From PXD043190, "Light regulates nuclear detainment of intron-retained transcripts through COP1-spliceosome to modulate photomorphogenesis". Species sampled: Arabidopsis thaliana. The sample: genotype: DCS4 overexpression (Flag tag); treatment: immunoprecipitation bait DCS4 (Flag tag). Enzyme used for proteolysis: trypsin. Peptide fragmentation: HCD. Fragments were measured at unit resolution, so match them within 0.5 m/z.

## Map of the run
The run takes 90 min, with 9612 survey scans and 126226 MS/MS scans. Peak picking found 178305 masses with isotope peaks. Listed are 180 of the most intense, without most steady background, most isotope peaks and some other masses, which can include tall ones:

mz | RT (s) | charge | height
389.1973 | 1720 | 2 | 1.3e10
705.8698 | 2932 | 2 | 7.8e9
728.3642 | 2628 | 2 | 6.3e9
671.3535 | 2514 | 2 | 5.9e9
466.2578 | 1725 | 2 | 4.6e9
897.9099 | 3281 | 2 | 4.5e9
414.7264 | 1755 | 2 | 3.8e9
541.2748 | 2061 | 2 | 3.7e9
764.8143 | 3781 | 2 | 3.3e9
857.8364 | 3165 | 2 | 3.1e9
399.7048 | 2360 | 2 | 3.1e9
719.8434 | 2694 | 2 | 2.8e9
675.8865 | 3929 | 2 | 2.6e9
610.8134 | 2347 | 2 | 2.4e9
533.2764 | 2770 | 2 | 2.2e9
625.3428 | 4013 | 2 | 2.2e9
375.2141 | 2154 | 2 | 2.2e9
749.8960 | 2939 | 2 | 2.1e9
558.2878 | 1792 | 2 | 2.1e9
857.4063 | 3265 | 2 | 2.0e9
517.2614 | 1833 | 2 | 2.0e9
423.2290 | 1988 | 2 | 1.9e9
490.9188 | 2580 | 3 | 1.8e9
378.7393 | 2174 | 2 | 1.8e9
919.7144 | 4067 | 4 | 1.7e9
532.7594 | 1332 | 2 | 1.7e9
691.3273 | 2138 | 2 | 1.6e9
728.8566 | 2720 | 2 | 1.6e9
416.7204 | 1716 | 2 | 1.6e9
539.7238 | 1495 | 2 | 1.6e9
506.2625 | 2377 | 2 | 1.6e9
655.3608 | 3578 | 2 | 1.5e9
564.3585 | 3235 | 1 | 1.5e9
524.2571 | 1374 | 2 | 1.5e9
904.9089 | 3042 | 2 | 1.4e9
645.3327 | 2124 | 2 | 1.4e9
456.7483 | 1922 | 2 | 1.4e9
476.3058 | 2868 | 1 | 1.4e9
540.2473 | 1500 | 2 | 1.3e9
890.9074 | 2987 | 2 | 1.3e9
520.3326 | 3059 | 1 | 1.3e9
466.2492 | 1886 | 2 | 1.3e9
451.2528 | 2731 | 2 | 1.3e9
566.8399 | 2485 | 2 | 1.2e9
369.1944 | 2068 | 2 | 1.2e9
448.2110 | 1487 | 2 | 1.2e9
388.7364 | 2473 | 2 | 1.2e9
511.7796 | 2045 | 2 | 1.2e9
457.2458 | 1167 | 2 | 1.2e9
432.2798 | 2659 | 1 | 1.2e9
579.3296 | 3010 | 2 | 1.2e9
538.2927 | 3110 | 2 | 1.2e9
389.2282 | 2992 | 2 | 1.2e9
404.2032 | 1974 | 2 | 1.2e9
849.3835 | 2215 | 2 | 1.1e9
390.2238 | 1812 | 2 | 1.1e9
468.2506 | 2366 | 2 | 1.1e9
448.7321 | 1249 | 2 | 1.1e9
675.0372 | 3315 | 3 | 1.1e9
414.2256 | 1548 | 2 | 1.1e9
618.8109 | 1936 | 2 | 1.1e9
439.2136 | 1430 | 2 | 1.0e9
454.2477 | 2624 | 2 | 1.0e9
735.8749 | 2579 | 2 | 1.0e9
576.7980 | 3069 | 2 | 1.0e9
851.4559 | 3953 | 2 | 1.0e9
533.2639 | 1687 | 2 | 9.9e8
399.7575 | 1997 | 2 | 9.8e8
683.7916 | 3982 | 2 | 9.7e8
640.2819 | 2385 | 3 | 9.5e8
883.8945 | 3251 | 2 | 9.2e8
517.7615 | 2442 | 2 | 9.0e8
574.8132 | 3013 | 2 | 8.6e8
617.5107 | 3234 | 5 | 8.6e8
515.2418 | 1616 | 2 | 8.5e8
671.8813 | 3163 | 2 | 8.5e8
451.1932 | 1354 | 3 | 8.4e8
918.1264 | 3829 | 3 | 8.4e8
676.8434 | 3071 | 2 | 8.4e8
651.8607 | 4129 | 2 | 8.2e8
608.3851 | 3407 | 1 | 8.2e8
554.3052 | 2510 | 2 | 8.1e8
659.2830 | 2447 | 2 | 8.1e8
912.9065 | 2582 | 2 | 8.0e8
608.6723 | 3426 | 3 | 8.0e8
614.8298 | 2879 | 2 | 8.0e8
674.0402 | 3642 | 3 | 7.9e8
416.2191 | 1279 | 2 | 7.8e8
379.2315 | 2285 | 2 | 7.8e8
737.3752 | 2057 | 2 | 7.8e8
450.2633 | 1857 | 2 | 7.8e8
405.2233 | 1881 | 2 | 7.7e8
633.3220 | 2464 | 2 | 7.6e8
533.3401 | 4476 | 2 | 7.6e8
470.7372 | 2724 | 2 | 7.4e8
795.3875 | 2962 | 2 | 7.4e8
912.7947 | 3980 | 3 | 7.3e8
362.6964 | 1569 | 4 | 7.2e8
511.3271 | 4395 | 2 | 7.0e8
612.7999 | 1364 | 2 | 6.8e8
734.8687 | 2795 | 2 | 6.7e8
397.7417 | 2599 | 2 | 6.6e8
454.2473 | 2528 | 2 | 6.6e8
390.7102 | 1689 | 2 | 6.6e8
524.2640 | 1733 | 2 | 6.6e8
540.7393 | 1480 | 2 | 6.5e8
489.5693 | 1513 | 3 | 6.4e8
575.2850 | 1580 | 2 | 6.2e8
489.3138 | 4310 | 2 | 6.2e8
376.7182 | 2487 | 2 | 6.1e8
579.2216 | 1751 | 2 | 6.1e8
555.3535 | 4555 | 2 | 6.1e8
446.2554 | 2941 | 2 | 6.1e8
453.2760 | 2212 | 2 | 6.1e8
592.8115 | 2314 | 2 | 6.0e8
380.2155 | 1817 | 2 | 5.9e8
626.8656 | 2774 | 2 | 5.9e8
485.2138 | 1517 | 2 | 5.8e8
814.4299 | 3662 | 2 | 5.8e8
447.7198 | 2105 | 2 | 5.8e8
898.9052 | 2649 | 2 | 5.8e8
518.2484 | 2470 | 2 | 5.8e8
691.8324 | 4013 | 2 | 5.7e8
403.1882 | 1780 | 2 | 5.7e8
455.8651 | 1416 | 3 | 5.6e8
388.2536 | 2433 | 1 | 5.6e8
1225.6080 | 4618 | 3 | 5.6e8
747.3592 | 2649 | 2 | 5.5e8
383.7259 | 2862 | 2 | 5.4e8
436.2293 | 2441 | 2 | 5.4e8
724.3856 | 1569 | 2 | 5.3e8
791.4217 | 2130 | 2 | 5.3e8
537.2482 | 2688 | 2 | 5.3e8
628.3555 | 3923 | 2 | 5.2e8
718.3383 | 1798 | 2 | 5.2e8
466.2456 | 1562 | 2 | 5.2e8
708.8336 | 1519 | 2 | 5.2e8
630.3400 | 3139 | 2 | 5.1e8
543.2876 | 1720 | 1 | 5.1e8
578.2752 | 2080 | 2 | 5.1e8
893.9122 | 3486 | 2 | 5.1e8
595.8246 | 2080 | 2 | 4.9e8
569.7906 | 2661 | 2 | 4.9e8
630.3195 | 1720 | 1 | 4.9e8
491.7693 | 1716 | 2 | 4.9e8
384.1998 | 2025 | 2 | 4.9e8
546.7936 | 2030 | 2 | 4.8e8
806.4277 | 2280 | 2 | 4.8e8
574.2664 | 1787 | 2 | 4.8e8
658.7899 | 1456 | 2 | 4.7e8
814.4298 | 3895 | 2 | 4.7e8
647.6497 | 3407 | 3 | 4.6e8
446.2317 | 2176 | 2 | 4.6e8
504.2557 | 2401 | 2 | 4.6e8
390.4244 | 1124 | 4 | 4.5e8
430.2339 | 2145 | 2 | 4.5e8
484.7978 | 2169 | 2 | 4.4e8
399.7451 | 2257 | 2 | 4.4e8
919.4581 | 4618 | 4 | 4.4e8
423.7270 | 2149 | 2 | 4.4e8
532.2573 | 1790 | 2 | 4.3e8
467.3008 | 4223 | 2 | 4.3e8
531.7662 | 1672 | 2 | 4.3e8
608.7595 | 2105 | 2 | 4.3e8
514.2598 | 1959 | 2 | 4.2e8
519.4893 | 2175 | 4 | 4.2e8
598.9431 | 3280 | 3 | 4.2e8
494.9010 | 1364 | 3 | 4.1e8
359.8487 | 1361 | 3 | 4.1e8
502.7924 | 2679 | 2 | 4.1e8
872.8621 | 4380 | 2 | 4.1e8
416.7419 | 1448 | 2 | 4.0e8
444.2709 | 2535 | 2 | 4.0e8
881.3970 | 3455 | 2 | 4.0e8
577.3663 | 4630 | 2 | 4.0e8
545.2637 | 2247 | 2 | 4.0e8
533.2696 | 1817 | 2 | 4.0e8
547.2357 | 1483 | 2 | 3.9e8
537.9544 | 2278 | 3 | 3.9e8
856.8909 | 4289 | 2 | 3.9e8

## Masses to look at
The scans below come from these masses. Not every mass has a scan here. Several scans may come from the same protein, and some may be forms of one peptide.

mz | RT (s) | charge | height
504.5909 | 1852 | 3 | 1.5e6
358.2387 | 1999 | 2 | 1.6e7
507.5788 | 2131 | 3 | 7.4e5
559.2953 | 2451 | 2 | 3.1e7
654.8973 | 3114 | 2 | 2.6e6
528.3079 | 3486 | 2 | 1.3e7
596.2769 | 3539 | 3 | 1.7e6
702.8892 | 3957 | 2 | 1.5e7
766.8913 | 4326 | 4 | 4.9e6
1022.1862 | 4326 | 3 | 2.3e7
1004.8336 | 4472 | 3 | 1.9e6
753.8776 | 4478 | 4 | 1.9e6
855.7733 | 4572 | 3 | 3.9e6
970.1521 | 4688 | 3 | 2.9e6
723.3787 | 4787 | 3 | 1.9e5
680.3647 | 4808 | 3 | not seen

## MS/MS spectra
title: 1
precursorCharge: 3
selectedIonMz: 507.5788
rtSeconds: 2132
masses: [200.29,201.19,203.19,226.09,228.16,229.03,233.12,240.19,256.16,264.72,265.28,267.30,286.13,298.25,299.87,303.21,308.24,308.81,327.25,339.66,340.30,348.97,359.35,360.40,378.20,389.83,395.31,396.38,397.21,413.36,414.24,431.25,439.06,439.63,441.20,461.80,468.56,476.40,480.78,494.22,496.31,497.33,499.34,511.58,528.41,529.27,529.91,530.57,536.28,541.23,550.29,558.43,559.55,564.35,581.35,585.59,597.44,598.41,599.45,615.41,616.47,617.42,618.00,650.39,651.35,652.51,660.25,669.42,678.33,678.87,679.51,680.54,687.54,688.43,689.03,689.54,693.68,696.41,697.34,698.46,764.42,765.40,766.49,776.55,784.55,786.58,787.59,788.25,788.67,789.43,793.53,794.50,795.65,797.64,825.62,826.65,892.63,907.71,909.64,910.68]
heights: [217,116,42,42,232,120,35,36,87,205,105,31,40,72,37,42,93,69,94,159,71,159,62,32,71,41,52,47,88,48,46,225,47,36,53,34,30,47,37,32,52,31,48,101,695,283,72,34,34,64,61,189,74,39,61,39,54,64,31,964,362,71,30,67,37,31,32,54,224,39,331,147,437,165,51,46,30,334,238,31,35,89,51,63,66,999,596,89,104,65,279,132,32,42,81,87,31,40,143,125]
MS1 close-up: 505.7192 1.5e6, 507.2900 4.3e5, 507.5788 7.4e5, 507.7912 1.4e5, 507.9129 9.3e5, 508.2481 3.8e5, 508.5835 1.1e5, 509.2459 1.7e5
Peak labels: 240.19 is b2-H2O, 264.72 is y4++, 303.21 is y2, 308.24 is y5++, 348.97 is b5++, 378.20 is b3-NH3, 395.31 is b3, 397.21 is b6++, 431.25 is y3, 528.41 is y4, 529.27 is y4 isotope, 581.35 is b4, 597.44 is y5-H2O, 615.41 is y5, 616.47 is y5 isotope, 678.33 is b5-H2O, 696.41 is b5, 793.53 is b6, 794.50 is b6 isotope, 825.62 is y7
Leading candidate: QEHWDPISPQQR
Chance of being right: 99%
Other candidates: none close
Source protein: Protein unc-13 homolog (PATROL1, Q8RX56)

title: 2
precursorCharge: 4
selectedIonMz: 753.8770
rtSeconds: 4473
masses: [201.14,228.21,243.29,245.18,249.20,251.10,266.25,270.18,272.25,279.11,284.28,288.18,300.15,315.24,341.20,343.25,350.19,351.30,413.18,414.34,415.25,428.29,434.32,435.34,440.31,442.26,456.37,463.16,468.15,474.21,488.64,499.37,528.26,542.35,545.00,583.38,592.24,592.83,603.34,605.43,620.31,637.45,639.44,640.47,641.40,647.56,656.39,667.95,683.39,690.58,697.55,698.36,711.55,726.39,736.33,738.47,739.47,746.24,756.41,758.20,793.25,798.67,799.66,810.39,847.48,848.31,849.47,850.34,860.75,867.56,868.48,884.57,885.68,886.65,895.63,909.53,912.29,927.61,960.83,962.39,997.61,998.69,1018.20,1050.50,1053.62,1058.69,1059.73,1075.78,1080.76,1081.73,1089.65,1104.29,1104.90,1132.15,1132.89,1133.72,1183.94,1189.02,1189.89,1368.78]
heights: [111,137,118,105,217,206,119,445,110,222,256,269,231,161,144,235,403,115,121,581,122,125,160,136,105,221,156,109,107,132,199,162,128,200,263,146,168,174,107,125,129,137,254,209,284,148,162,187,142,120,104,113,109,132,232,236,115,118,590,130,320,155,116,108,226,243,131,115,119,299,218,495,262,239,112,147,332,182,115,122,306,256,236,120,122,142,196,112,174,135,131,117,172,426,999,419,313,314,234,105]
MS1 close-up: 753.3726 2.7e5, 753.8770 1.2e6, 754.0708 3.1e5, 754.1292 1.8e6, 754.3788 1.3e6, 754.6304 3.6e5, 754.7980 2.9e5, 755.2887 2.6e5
Peak labels: 266.25 is y2-H2O, 270.18 is b3-H2O, 284.28 is y2, 288.18 is b3, 413.18 is y3, 499.37 is y8++, 542.35 is y4, 637.45 is b6, 641.40 is y5, 738.47 is y6-H2O, 739.47 is y6-H2O isotope, 756.41 is y6, 884.57 is y7, 885.68 is y7 isotope, 997.61 is y8, 1132.15 is y20++, 1189.02 is y21++, 1368.78 is y11
Leading candidate: SSIADYIGGDLVKPDIGQWLQDVEEHK
Chance of being right: 99%
Other candidates: none close
Source protein: NAD(P)H-quinone oxidoreductase subunit N, chloroplastic (ndhN, Q9LVM2)

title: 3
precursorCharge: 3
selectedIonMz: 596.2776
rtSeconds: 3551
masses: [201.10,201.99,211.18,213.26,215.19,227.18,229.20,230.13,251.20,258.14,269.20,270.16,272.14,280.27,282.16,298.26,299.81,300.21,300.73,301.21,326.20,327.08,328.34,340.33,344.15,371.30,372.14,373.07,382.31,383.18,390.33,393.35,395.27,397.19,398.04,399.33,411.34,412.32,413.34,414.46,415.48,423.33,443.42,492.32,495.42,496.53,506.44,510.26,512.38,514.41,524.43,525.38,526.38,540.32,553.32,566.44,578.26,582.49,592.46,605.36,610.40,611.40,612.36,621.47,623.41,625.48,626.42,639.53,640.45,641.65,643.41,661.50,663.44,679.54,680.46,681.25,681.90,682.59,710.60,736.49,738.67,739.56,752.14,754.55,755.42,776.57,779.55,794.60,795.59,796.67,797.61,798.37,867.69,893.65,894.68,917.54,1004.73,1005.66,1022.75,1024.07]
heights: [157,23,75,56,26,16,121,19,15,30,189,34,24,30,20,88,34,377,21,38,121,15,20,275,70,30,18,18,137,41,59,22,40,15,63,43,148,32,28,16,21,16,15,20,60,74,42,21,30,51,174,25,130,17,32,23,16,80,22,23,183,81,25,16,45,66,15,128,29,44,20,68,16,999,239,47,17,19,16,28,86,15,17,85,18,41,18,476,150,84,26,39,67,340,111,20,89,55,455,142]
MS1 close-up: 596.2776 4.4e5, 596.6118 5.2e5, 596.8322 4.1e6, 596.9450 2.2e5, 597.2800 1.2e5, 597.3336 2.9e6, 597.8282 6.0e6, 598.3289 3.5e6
Peak labels: 582.49 is y13++, 639.53 is y15++, 794.60 is b11, 795.59 is b11 isotope
Leading candidate: SGGYGSGGGGGGRGYGGGGRR isolated at M+1
Chance of being right: 85%
Other candidates: none close
Source protein: Glycine-rich RNA-binding protein 8 (RBG8, Q03251)

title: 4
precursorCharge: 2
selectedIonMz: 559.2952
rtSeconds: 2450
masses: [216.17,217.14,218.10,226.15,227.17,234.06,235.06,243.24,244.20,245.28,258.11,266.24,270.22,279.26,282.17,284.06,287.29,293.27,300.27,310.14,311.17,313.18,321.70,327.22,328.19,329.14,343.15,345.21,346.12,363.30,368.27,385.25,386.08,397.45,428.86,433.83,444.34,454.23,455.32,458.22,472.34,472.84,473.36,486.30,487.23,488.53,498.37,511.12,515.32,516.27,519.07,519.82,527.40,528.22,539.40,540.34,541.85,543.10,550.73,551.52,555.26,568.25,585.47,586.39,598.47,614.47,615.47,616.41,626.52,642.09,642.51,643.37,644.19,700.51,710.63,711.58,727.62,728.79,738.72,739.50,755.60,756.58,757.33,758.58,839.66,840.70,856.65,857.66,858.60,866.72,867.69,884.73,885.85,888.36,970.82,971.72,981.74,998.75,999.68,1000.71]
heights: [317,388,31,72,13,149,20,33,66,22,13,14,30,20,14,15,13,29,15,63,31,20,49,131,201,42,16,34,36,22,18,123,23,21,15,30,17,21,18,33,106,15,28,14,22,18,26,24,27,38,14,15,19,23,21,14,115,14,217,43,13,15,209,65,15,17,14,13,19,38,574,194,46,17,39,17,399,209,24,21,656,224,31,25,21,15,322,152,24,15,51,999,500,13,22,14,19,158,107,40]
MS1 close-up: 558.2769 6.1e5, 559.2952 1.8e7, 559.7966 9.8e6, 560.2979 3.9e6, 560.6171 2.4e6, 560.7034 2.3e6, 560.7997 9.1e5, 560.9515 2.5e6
Peak labels: 234.06 is y2, 270.22 is b2, 345.21 is y3-H2O, 363.30 is y3, 385.25 is b3, 386.08 is b3 isotope, 454.23 is b4-H2O, 472.34 is b4, 515.32 is y5-H2O, 516.27 is y5-NH3, 550.73 is p-H2O++, 585.47 is b5, 586.39 is b5 isotope, 642.51 is b6, 643.37 is b6 isotope, 755.60 is b7, 756.58 is b7 isotope, 867.69 is b8-NH3, 884.73 is b8, 885.85 is b8 isotope, 998.75 is b9, 999.68 is b9 isotope
Leading candidate: RLDSIGLENT
Chance of being right: 99%
Other candidates: none close
Source protein: Fructose-bisphosphate aldolase 2, chloroplastic (FBA2, Q944G9)

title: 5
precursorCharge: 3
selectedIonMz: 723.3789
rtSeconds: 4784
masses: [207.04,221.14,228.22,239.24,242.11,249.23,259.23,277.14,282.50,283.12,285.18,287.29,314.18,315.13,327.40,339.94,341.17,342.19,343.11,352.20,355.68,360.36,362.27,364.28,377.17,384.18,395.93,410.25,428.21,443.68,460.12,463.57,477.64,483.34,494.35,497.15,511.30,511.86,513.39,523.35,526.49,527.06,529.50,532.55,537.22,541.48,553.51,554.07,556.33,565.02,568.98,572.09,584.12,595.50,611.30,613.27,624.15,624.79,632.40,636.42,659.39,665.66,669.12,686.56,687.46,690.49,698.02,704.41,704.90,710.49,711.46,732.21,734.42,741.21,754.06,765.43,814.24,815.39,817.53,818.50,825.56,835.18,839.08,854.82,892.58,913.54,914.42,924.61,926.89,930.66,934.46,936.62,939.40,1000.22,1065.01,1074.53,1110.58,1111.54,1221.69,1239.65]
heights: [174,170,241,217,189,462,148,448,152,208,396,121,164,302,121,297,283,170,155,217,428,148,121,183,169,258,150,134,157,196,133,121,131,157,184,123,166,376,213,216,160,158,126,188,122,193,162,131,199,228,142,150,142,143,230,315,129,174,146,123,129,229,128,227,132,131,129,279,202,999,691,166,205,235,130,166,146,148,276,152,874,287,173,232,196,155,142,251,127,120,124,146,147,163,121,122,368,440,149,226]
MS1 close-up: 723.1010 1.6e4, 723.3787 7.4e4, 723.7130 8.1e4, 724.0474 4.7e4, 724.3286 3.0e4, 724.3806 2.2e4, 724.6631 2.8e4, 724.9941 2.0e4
Peak labels: 249.23 is a2, 259.23 is b2-H2O, 277.14 is b2, 285.18 is y2, 355.68 is y6++, 364.28 is b3, 384.18 is y3, 613.27 is y5, 704.41 is b6, 710.49 is y6, 817.53 is b7, 818.50 is b7 isotope, 825.56 is y7, 913.54 is b8-NH3, 924.61 is y8, 930.66 is b8, 1110.58 is y10
Leading candidate: YISILNIIQGEVDPTQVHE
Chance of being right: 99%
Other candidates: none close
Source protein: Tubulin gamma-2 chain (TUBG2, P38558) (or a close relative)

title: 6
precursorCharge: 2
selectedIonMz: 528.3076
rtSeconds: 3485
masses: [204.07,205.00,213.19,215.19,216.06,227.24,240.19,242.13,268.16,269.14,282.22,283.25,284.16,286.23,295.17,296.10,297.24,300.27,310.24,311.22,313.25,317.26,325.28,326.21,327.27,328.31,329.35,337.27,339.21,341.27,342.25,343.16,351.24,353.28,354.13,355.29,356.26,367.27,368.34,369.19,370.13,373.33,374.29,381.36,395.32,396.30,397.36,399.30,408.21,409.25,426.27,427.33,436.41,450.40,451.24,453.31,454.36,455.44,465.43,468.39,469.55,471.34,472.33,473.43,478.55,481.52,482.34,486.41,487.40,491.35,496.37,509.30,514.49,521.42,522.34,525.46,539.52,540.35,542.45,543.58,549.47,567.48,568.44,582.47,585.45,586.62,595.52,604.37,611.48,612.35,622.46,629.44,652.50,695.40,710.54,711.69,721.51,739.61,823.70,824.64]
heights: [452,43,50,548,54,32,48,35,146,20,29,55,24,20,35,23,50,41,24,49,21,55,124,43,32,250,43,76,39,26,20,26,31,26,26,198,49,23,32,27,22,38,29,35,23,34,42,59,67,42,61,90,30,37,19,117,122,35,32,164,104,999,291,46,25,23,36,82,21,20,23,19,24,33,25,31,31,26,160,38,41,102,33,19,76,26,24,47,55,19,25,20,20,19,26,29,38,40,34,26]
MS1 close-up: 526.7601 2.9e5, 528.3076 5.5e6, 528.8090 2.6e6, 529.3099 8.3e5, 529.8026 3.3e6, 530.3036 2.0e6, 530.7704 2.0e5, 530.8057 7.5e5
Peak labels: 204.07 is y2, 215.19 is b2, 310.24 is b3-H2O, 317.26 is y3, 328.31 is b3, 374.29 is y4, 427.33 is b4, 453.31 is y5-H2O, 454.36 is y5-NH3, 455.44 is y5-NH3 isotope, 471.34 is y5, 472.33 is y5 isotope, 486.41 is a5, 496.37 is b5-H2O, 514.49 is b5, 542.45 is y6, 543.58 is y6 isotope, 567.48 is b6-H2O, 568.44 is b6-H2O isotope, 585.45 is b6, 586.62 is b6 isotope, 629.44 is y7, 721.51 is b8-H2O
Leading candidate: TLLVSAPGLGQ
Chance of being right: 99%
Other candidates: none close
Source protein: Fructose-bisphosphate aldolase 2, chloroplastic (FBA2, Q944G9) (or a close relative)

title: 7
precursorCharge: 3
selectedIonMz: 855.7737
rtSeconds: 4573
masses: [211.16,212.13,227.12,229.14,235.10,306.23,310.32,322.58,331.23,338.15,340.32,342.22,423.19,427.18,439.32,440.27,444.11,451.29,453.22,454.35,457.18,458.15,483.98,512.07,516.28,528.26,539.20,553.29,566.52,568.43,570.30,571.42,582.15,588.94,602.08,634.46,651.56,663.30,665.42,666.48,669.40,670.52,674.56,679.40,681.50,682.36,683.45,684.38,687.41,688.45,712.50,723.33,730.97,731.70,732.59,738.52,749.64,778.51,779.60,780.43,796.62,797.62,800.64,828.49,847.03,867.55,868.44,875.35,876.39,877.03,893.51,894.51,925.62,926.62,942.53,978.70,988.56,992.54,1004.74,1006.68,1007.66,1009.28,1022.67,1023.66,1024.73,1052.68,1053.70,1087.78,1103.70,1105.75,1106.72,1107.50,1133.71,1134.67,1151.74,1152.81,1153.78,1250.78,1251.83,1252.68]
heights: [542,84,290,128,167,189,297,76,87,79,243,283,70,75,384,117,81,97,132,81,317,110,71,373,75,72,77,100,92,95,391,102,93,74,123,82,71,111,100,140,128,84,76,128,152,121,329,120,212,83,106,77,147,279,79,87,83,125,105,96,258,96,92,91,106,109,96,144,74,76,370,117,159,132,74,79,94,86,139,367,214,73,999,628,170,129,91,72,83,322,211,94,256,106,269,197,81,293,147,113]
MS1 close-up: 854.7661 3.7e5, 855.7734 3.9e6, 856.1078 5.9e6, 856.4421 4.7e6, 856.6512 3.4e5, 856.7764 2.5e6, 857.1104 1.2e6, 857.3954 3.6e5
Peak labels: 306.23 is b3, 342.22 is y3, 439.32 is y4-H2O, 440.27 is y4-H2O isotope, 457.18 is y4, 458.15 is y4 isotope, 512.07 is y9++, 570.30 is y5, 571.42 is y5 isotope, 602.08 is b12++, 634.46 is b6, 665.42 is y6-H2O, 683.45 is y6, 684.38 is y6 isotope, 730.97 is y13++, 778.51 is y7-H2O, 796.62 is y7, 797.62 is y7 isotope, 893.51 is b9, 894.51 is b9 isotope, 925.62 is y8, 978.70 is a10, 988.56 is b10-H2O, 1006.68 is b10, 1007.66 is b10 isotope, 1022.67 is y9, 1023.66 is y9 isotope, 1087.78 is b11-H2O, 1105.75 is b11, 1106.72 is b11 isotope, 1133.71 is y10-H2O, 1134.67 is y10-H2O isotope, 1151.74 is y10, 1152.81 is y10 isotope, 1250.78 is y11, 1251.83 is y11 isotope
Leading candidate: YAAISQDSGLVPIVEPEILLDGEH
Chance of being right: 99%
Other candidates: none close
Source protein: Fructose-bisphosphate aldolase 2, chloroplastic (FBA2, Q944G9)

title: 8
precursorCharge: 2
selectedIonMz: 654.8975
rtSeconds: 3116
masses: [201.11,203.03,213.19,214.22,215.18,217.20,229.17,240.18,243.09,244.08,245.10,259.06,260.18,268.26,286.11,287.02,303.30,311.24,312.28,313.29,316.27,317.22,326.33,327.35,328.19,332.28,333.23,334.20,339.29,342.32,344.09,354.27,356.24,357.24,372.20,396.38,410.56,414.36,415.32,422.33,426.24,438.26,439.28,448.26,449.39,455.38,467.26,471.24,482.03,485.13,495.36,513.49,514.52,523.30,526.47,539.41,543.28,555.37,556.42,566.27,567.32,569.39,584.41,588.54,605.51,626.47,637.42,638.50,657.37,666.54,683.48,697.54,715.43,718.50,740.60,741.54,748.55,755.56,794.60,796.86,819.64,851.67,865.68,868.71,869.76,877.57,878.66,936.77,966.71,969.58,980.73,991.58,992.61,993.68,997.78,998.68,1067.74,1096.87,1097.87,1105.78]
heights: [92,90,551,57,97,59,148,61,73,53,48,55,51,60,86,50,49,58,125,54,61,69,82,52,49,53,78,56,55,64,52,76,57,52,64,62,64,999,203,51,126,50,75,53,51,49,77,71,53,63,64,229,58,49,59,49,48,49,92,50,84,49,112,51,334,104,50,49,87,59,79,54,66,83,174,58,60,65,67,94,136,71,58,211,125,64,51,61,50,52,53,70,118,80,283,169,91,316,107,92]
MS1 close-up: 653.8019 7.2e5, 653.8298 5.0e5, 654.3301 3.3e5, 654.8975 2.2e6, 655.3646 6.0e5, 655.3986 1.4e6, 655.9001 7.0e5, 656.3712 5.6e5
Peak labels: 213.19 is b2, 312.28 is b3, 317.22 is y3, 396.38 is y4-H2O, 414.36 is y4, 415.32 is y4 isotope, 513.49 is y5, 514.52 is y5 isotope, 569.39 is b5, 605.51 is y11++, 626.47 is y6, 666.54 is b6-NH3, 683.48 is b6, 740.60 is y7, 741.54 is y7 isotope, 868.71 is y8, 869.76 is y8 isotope, 877.57 is b8-H2O, 992.61 is b9, 993.68 is b9 isotope, 997.78 is y9, 998.68 is y9 isotope, 1096.87 is y10, 1097.87 is y10 isotope
Leading candidate: VLVEQNIVPGIK
Chance of being right: 99%
Other candidates: none close
Source protein: Fructose-bisphosphate aldolase 2, chloroplastic (FBA2, Q944G9) (or a close relative)

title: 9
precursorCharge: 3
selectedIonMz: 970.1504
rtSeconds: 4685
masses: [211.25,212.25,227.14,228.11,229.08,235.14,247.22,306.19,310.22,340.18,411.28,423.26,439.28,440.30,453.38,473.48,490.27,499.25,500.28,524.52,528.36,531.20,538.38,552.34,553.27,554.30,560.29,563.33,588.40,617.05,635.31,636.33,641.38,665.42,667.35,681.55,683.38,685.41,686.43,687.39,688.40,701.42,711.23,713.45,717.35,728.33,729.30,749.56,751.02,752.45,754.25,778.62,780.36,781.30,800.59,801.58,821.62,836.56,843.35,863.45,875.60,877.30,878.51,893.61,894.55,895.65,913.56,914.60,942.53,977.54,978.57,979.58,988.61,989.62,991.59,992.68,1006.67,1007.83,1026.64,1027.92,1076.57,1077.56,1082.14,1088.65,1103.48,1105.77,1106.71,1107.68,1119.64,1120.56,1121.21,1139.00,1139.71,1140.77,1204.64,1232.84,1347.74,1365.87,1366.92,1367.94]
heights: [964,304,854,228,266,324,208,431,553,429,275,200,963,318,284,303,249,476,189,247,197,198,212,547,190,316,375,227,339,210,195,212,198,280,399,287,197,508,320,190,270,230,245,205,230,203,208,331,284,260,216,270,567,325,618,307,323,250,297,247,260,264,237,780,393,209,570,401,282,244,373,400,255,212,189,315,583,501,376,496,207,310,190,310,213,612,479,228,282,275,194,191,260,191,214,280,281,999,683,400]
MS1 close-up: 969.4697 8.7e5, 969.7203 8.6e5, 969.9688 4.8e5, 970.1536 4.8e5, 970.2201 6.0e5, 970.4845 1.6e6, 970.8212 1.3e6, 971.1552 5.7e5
Against scan 7, this peptide measures about 343.13 Da heavier. The peaks in common include that scan's b3, b9, b10 and b11. Moved by the same mass: scan 7's y3 to 685.41 (y6 here), y4 to 800.59 (y7 here), y5 to 913.56 (y8 here), y6 to 1026.64 (y9 here), y7 to 1139.71 (y10 here).
Peak labels: 235.14 is b2, 247.22 is y2, 306.19 is b3, 499.25 is y4, 500.28 is y4 isotope, 685.41 is y6, 749.56 is b7, 800.59 is y7, 801.58 is y7 isotope, 836.56 is b8, 875.60 is b9-H2O, 893.61 is b9, 894.55 is b9 isotope, 913.56 is y8, 914.60 is y8 isotope, 988.61 is b10-H2O, 1006.67 is b10, 1026.64 is y9, 1105.77 is b11, 1106.71 is b11 isotope, 1139.71 is y10, 1140.77 is y10 isotope, 1347.74 is y12-H2O, 1365.87 is y12, 1366.92 is y12 isotope
Leading candidate: YAAISQDSGLVPIVEPEILLDGEHDID
Chance of being right: 99%
Other candidates: none close
Source protein: Fructose-bisphosphate aldolase 2, chloroplastic (FBA2, Q944G9)

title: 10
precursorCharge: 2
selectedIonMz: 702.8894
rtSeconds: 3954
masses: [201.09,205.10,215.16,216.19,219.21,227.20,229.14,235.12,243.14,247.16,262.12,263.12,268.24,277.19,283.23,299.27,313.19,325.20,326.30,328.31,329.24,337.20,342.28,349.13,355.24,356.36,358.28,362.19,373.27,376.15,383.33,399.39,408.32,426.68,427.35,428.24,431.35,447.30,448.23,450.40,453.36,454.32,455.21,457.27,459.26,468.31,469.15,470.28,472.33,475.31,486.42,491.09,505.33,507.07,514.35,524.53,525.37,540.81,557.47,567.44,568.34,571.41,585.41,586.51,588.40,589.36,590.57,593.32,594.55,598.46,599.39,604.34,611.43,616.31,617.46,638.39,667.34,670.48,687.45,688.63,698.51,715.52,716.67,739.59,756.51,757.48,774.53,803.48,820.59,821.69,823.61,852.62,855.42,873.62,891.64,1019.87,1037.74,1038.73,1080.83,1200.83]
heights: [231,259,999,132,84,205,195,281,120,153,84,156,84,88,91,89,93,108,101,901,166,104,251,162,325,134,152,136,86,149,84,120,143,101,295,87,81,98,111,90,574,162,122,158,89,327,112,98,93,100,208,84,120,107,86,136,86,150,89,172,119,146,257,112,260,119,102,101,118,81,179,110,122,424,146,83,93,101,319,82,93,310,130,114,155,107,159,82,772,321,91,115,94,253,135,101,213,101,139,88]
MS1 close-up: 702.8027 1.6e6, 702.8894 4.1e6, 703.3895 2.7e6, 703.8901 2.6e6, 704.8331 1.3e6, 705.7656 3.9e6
Relative to scan 6, the neutral mass is about 349.16 Da heavier. The peaks in common include that scan's b2, b3, b4, b5 and b6. Shifted by that mass: that scan's y5 to 820.59 (y8 here).
Peak labels: 205.10 is y2, 215.16 is b2, 328.31 is b3, 399.39 is a4, 427.35 is b4, 428.24 is b4 isotope, 486.42 is a5, 514.35 is b5, 567.44 is b6-H2O, 585.41 is b6, 586.51 is b6 isotope, 803.48 is y8-NH3, 820.59 is y8, 821.69 is y8 isotope, 852.62 is b9, 891.64 is y9 or b10-H2O, 1037.74 is b11, 1038.73 is b11 isotope
Leading candidate: TLLVSAPGLGQYVS
Chance of being right: 99%
Other candidates: none close
Source protein: Fructose-bisphosphate aldolase 2, chloroplastic (FBA2, Q944G9)

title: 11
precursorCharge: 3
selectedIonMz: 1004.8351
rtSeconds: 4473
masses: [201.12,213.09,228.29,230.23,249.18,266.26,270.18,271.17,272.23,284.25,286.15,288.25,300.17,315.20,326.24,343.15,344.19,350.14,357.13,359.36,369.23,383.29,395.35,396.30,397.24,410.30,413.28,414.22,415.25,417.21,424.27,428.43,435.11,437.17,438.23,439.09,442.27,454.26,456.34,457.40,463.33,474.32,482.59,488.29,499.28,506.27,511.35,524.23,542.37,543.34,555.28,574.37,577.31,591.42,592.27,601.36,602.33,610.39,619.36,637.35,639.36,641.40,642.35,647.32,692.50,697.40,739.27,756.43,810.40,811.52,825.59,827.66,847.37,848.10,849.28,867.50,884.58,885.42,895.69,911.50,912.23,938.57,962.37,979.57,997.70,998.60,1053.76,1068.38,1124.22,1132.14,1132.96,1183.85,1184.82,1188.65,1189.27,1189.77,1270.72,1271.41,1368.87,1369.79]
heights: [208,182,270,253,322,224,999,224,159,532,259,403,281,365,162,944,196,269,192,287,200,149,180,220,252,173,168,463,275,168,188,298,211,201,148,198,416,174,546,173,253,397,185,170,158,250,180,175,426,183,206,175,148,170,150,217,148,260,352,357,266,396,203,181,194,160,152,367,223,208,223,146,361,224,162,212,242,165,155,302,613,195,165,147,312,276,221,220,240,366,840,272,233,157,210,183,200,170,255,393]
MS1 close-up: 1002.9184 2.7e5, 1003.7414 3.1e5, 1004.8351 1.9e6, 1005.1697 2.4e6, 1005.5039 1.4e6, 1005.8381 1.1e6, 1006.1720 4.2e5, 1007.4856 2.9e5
Same neutral mass as scan 2, in a different charge state and at about the same time. Shared peaks include scan 2's y4, y5, y6, y7, y8, y11, y20++ and y21++.
Peak labels: 266.26 is y2-H2O, 284.25 is y2, 288.25 is b3, 359.36 is b4, 396.30 is y3-NH3, 413.28 is y3, 456.34 is b5-H2O, 457.40 is b5-H2O isotope, 474.32 is b5, 542.37 is y4, 543.34 is y4 isotope, 619.36 is b6-H2O, 637.35 is b6, 641.40 is y5, 642.35 is y5 isotope, 756.43 is y6, 847.37 is y14++ or y22+++, 867.50 is y7-NH3, 884.58 is y7, 885.42 is y7 isotope, 911.50 is y15++, 979.57 is b10, 997.70 is y8, 1132.14 is y20++, 1188.65 is y21++, 1368.87 is y11
Leading candidate: SSIADYIGGDLVKPDIGQWLQDVEEHK
Chance of being right: 99%
Other candidates: none close
Source protein: NAD(P)H-quinone oxidoreductase subunit N, chloroplastic (ndhN, Q9LVM2)

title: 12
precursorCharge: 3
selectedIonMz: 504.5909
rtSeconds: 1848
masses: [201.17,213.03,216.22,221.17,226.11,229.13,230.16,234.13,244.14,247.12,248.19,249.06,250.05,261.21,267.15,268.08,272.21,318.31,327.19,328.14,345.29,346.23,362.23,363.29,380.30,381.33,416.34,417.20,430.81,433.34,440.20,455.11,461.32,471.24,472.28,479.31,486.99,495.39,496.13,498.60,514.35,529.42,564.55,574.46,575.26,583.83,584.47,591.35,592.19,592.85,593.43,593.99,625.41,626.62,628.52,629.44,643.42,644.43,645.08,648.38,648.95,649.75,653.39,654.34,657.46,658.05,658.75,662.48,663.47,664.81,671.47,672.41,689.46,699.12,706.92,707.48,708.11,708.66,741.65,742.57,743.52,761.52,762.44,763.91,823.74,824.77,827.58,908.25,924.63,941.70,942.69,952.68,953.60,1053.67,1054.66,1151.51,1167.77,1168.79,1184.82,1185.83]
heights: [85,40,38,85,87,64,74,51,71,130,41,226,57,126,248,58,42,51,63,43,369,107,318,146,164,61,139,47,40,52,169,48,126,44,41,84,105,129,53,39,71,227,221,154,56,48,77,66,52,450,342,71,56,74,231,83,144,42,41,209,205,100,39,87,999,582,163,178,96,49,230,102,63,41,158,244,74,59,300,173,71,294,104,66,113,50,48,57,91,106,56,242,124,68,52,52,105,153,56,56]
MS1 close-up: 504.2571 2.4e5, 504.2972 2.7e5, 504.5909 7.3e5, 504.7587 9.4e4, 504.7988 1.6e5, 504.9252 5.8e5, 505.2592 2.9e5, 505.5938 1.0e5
Peak labels: 261.21 is y2, 345.29 is y3-NH3, 362.23 is y3, 564.55 is y9++, 574.46 is y5, 575.26 is y5 isotope, 592.85 is y10++, 626.62 is b11++, 657.46 is y11++, 671.47 is y6, 672.41 is y6 isotope, 706.92 is y12++, 827.58 is y7, 941.70 is y8, 942.69 is y8 isotope, 1184.82 is y10
Leading candidate: VVEGWNRPPDTNK
Chance of being right: 99%
Other candidates: none close
Source protein: Vacuolar protein sorting-associated protein 54, chloroplastic (VPS54, F4JT76)

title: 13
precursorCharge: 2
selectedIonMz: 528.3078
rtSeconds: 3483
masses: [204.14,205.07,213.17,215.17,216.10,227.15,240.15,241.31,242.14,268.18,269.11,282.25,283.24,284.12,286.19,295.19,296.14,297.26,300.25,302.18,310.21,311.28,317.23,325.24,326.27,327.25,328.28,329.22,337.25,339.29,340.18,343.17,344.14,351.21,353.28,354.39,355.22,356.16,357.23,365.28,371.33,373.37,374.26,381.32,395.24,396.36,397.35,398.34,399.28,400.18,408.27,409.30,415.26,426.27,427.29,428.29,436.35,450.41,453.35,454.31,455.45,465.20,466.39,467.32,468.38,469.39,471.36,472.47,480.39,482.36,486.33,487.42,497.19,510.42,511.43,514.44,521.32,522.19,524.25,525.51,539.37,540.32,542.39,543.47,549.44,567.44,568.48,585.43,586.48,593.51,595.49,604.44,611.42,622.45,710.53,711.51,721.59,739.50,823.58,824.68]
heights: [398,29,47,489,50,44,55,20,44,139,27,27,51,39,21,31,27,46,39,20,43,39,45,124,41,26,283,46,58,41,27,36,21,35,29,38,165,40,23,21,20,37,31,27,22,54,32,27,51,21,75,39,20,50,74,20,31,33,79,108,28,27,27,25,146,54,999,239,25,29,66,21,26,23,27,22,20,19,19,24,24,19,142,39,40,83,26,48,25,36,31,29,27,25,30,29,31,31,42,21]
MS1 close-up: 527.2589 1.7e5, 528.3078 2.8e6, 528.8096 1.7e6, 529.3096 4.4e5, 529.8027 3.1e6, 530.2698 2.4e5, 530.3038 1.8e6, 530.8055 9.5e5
Same precursor as scan 6 and at about the same time. The peaks in common include that scan's b4, b5, b6, y2, y3, y4, y5 and y6.
Peak labels: 204.14 is y2, 215.17 is b2, 317.23 is y3, 328.28 is b3, 374.26 is y4, 427.29 is b4, 428.29 is b4 isotope, 454.31 is y5-NH3, 455.45 is y5-NH3 isotope, 471.36 is y5, 472.47 is y5 isotope, 514.44 is b5, 542.39 is y6, 543.47 is y6 isotope, 567.44 is b6-H2O, 568.48 is b6-H2O isotope, 585.43 is b6, 586.48 is b6 isotope, 739.50 is b8
Leading candidate: TLLVSAPGLGQ
Chance of being right: 99%
Other candidates: none close
Source protein: Fructose-bisphosphate aldolase 2, chloroplastic (FBA2, Q944G9) (or a close relative)

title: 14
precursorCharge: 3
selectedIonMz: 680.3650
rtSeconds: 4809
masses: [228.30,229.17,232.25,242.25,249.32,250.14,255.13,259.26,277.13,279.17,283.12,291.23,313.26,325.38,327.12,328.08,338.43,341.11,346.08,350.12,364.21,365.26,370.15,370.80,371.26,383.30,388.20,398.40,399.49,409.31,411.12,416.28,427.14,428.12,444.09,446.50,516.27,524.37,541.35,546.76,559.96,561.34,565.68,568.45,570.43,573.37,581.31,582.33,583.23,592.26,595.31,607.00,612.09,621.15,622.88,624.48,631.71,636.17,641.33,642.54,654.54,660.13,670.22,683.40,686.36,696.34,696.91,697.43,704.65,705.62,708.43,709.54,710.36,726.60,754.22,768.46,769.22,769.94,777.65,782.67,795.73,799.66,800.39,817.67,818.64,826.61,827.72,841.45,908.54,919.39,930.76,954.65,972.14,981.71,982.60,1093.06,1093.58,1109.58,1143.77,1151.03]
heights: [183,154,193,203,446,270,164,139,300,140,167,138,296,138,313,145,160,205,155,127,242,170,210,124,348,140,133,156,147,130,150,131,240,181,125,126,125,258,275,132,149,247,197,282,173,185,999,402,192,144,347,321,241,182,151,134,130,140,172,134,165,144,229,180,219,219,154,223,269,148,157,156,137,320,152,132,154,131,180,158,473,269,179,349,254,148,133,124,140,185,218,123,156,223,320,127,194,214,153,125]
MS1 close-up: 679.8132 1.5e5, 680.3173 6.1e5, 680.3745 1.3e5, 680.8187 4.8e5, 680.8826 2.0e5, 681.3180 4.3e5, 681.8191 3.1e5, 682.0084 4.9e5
Compared with scan 5, the neutral mass is about 129.04 Da lighter. Recurring here: that scan's b2, b3, b7 and b8. Shifted by that mass: scan 5's y3 to 255.13 (y2 here), y6 to 581.31 (y5 here), y7 to 696.34 (y6 here), y8 to 795.73 (y7 here).
Peak labels: 249.32 is a2, 255.13 is y2, 259.26 is b2-H2O, 277.13 is b2, 364.21 is b3, 383.30 is y3, 581.31 is y5, 582.33 is y5 isotope, 612.09 is y11++, 696.34 is y6, 795.73 is y7, 817.67 is b7, 930.76 is b8, 1109.58 is y10
Leading candidate: YISILNIIQGEVDPTQVH
Chance of being right: 99%
Other candidates: none close
Source protein: Tubulin gamma-2 chain (TUBG2, P38558) (or a close relative)

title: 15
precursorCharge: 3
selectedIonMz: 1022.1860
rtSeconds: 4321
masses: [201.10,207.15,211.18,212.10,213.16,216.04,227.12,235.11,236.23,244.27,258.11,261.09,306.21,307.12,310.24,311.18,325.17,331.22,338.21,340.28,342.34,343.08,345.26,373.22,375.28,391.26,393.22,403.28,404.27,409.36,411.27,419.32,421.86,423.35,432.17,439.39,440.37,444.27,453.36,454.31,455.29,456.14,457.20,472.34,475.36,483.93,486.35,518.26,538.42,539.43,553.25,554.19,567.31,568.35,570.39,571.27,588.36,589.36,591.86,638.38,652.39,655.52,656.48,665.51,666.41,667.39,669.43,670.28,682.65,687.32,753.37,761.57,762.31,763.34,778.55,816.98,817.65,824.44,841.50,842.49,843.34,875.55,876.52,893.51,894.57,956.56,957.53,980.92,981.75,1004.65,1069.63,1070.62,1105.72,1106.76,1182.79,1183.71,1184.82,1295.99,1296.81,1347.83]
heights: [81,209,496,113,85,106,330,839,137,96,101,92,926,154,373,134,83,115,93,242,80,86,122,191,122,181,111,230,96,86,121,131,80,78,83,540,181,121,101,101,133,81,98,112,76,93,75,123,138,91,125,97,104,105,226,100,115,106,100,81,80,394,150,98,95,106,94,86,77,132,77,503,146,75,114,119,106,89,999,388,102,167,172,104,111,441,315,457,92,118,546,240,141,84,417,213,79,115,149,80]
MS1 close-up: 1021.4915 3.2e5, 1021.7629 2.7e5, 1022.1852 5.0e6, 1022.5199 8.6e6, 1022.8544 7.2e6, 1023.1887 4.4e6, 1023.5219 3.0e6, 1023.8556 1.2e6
Against scan 9, this peptide measures about 156.11 Da heavier. Shared peaks include that scan's b2, b3, b9 and b11. Moved by the same mass: that scan's y2 to 403.28 (y3 here), y4 to 655.52 (y5 here), y6 to 841.50 (y7 here), y7 to 956.56 (y8 here), y8 to 1069.63 (y9 here).
Peak labels: 207.15 is a2, 235.11 is b2, 306.21 is b3, 403.28 is y3, 419.32 is b4, 518.26 is y4, 638.38 is y5-NH3, 655.52 is y5, 656.48 is y5 isotope, 761.57 is y13++, 824.44 is y7-NH3, 841.50 is y7, 842.49 is y7 isotope, 875.55 is y15++ or b9-H2O, 876.52 is b9-NH3 or b17-H2O++, 893.51 is b9, 956.56 is y8, 957.53 is y8 isotope, 980.92 is y17++, 1069.63 is y9, 1070.62 is y9 isotope, 1105.72 is b11, 1106.76 is b11 isotope, 1182.79 is y10, 1183.71 is y10 isotope
Leading candidate: YAAISQDSGLVPIVEPEILLDGEHDIDR
Chance of being right: 99%
Other candidates: none close
Source protein: Fructose-bisphosphate aldolase 2, chloroplastic (FBA2, Q944G9)

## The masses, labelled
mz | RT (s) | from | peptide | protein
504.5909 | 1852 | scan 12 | VVEGWNRPPDTNK | VPS54
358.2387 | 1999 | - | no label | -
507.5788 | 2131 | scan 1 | QEHWDPISPQQR | PATROL1
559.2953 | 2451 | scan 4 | RLDSIGLENT | FBA2
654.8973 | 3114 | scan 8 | VLVEQNIVPGIK | FBA2 (or a close relative)
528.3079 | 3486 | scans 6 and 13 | TLLVSAPGLGQ | FBA2 (or a close relative)
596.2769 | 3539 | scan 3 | SGGYGSGGGGGGRGYGGGGRR isolated at M+1 | RBG8
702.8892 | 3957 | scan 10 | TLLVSAPGLGQYVS | FBA2
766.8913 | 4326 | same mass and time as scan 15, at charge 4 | YAAISQDSGLVPIVEPEILLDGEHDIDR | FBA2
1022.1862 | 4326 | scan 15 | YAAISQDSGLVPIVEPEILLDGEHDIDR | FBA2
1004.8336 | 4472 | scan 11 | SSIADYIGGDLVKPDIGQWLQDVEEHK | ndhN
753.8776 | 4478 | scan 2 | SSIADYIGGDLVKPDIGQWLQDVEEHK | ndhN
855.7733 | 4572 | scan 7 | YAAISQDSGLVPIVEPEILLDGEH | FBA2
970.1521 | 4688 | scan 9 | YAAISQDSGLVPIVEPEILLDGEHDID | FBA2
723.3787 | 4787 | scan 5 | YISILNIIQGEVDPTQVHE | TUBG2 (or a close relative)
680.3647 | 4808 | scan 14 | YISILNIIQGEVDPTQVH | TUBG2 (or a close relative)

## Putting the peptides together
- Scans 4, 6, 7, 8, 9, 10, 13 and 15: 7 peptides of Fructose-bisphosphate aldolase 2, chloroplastic (FBA2, Q944G9). These scans cover residues 82-91, 100-113, 135-146 and 211-238 of its 398 residues. 2 of the peptides could also come from a close relative.
- Scans 5 and 14: 2 peptides of Tubulin gamma-2 chain (TUBG2, P38558). These scans cover residues 319-337 of its 474 residues. Each could also come from a close relative.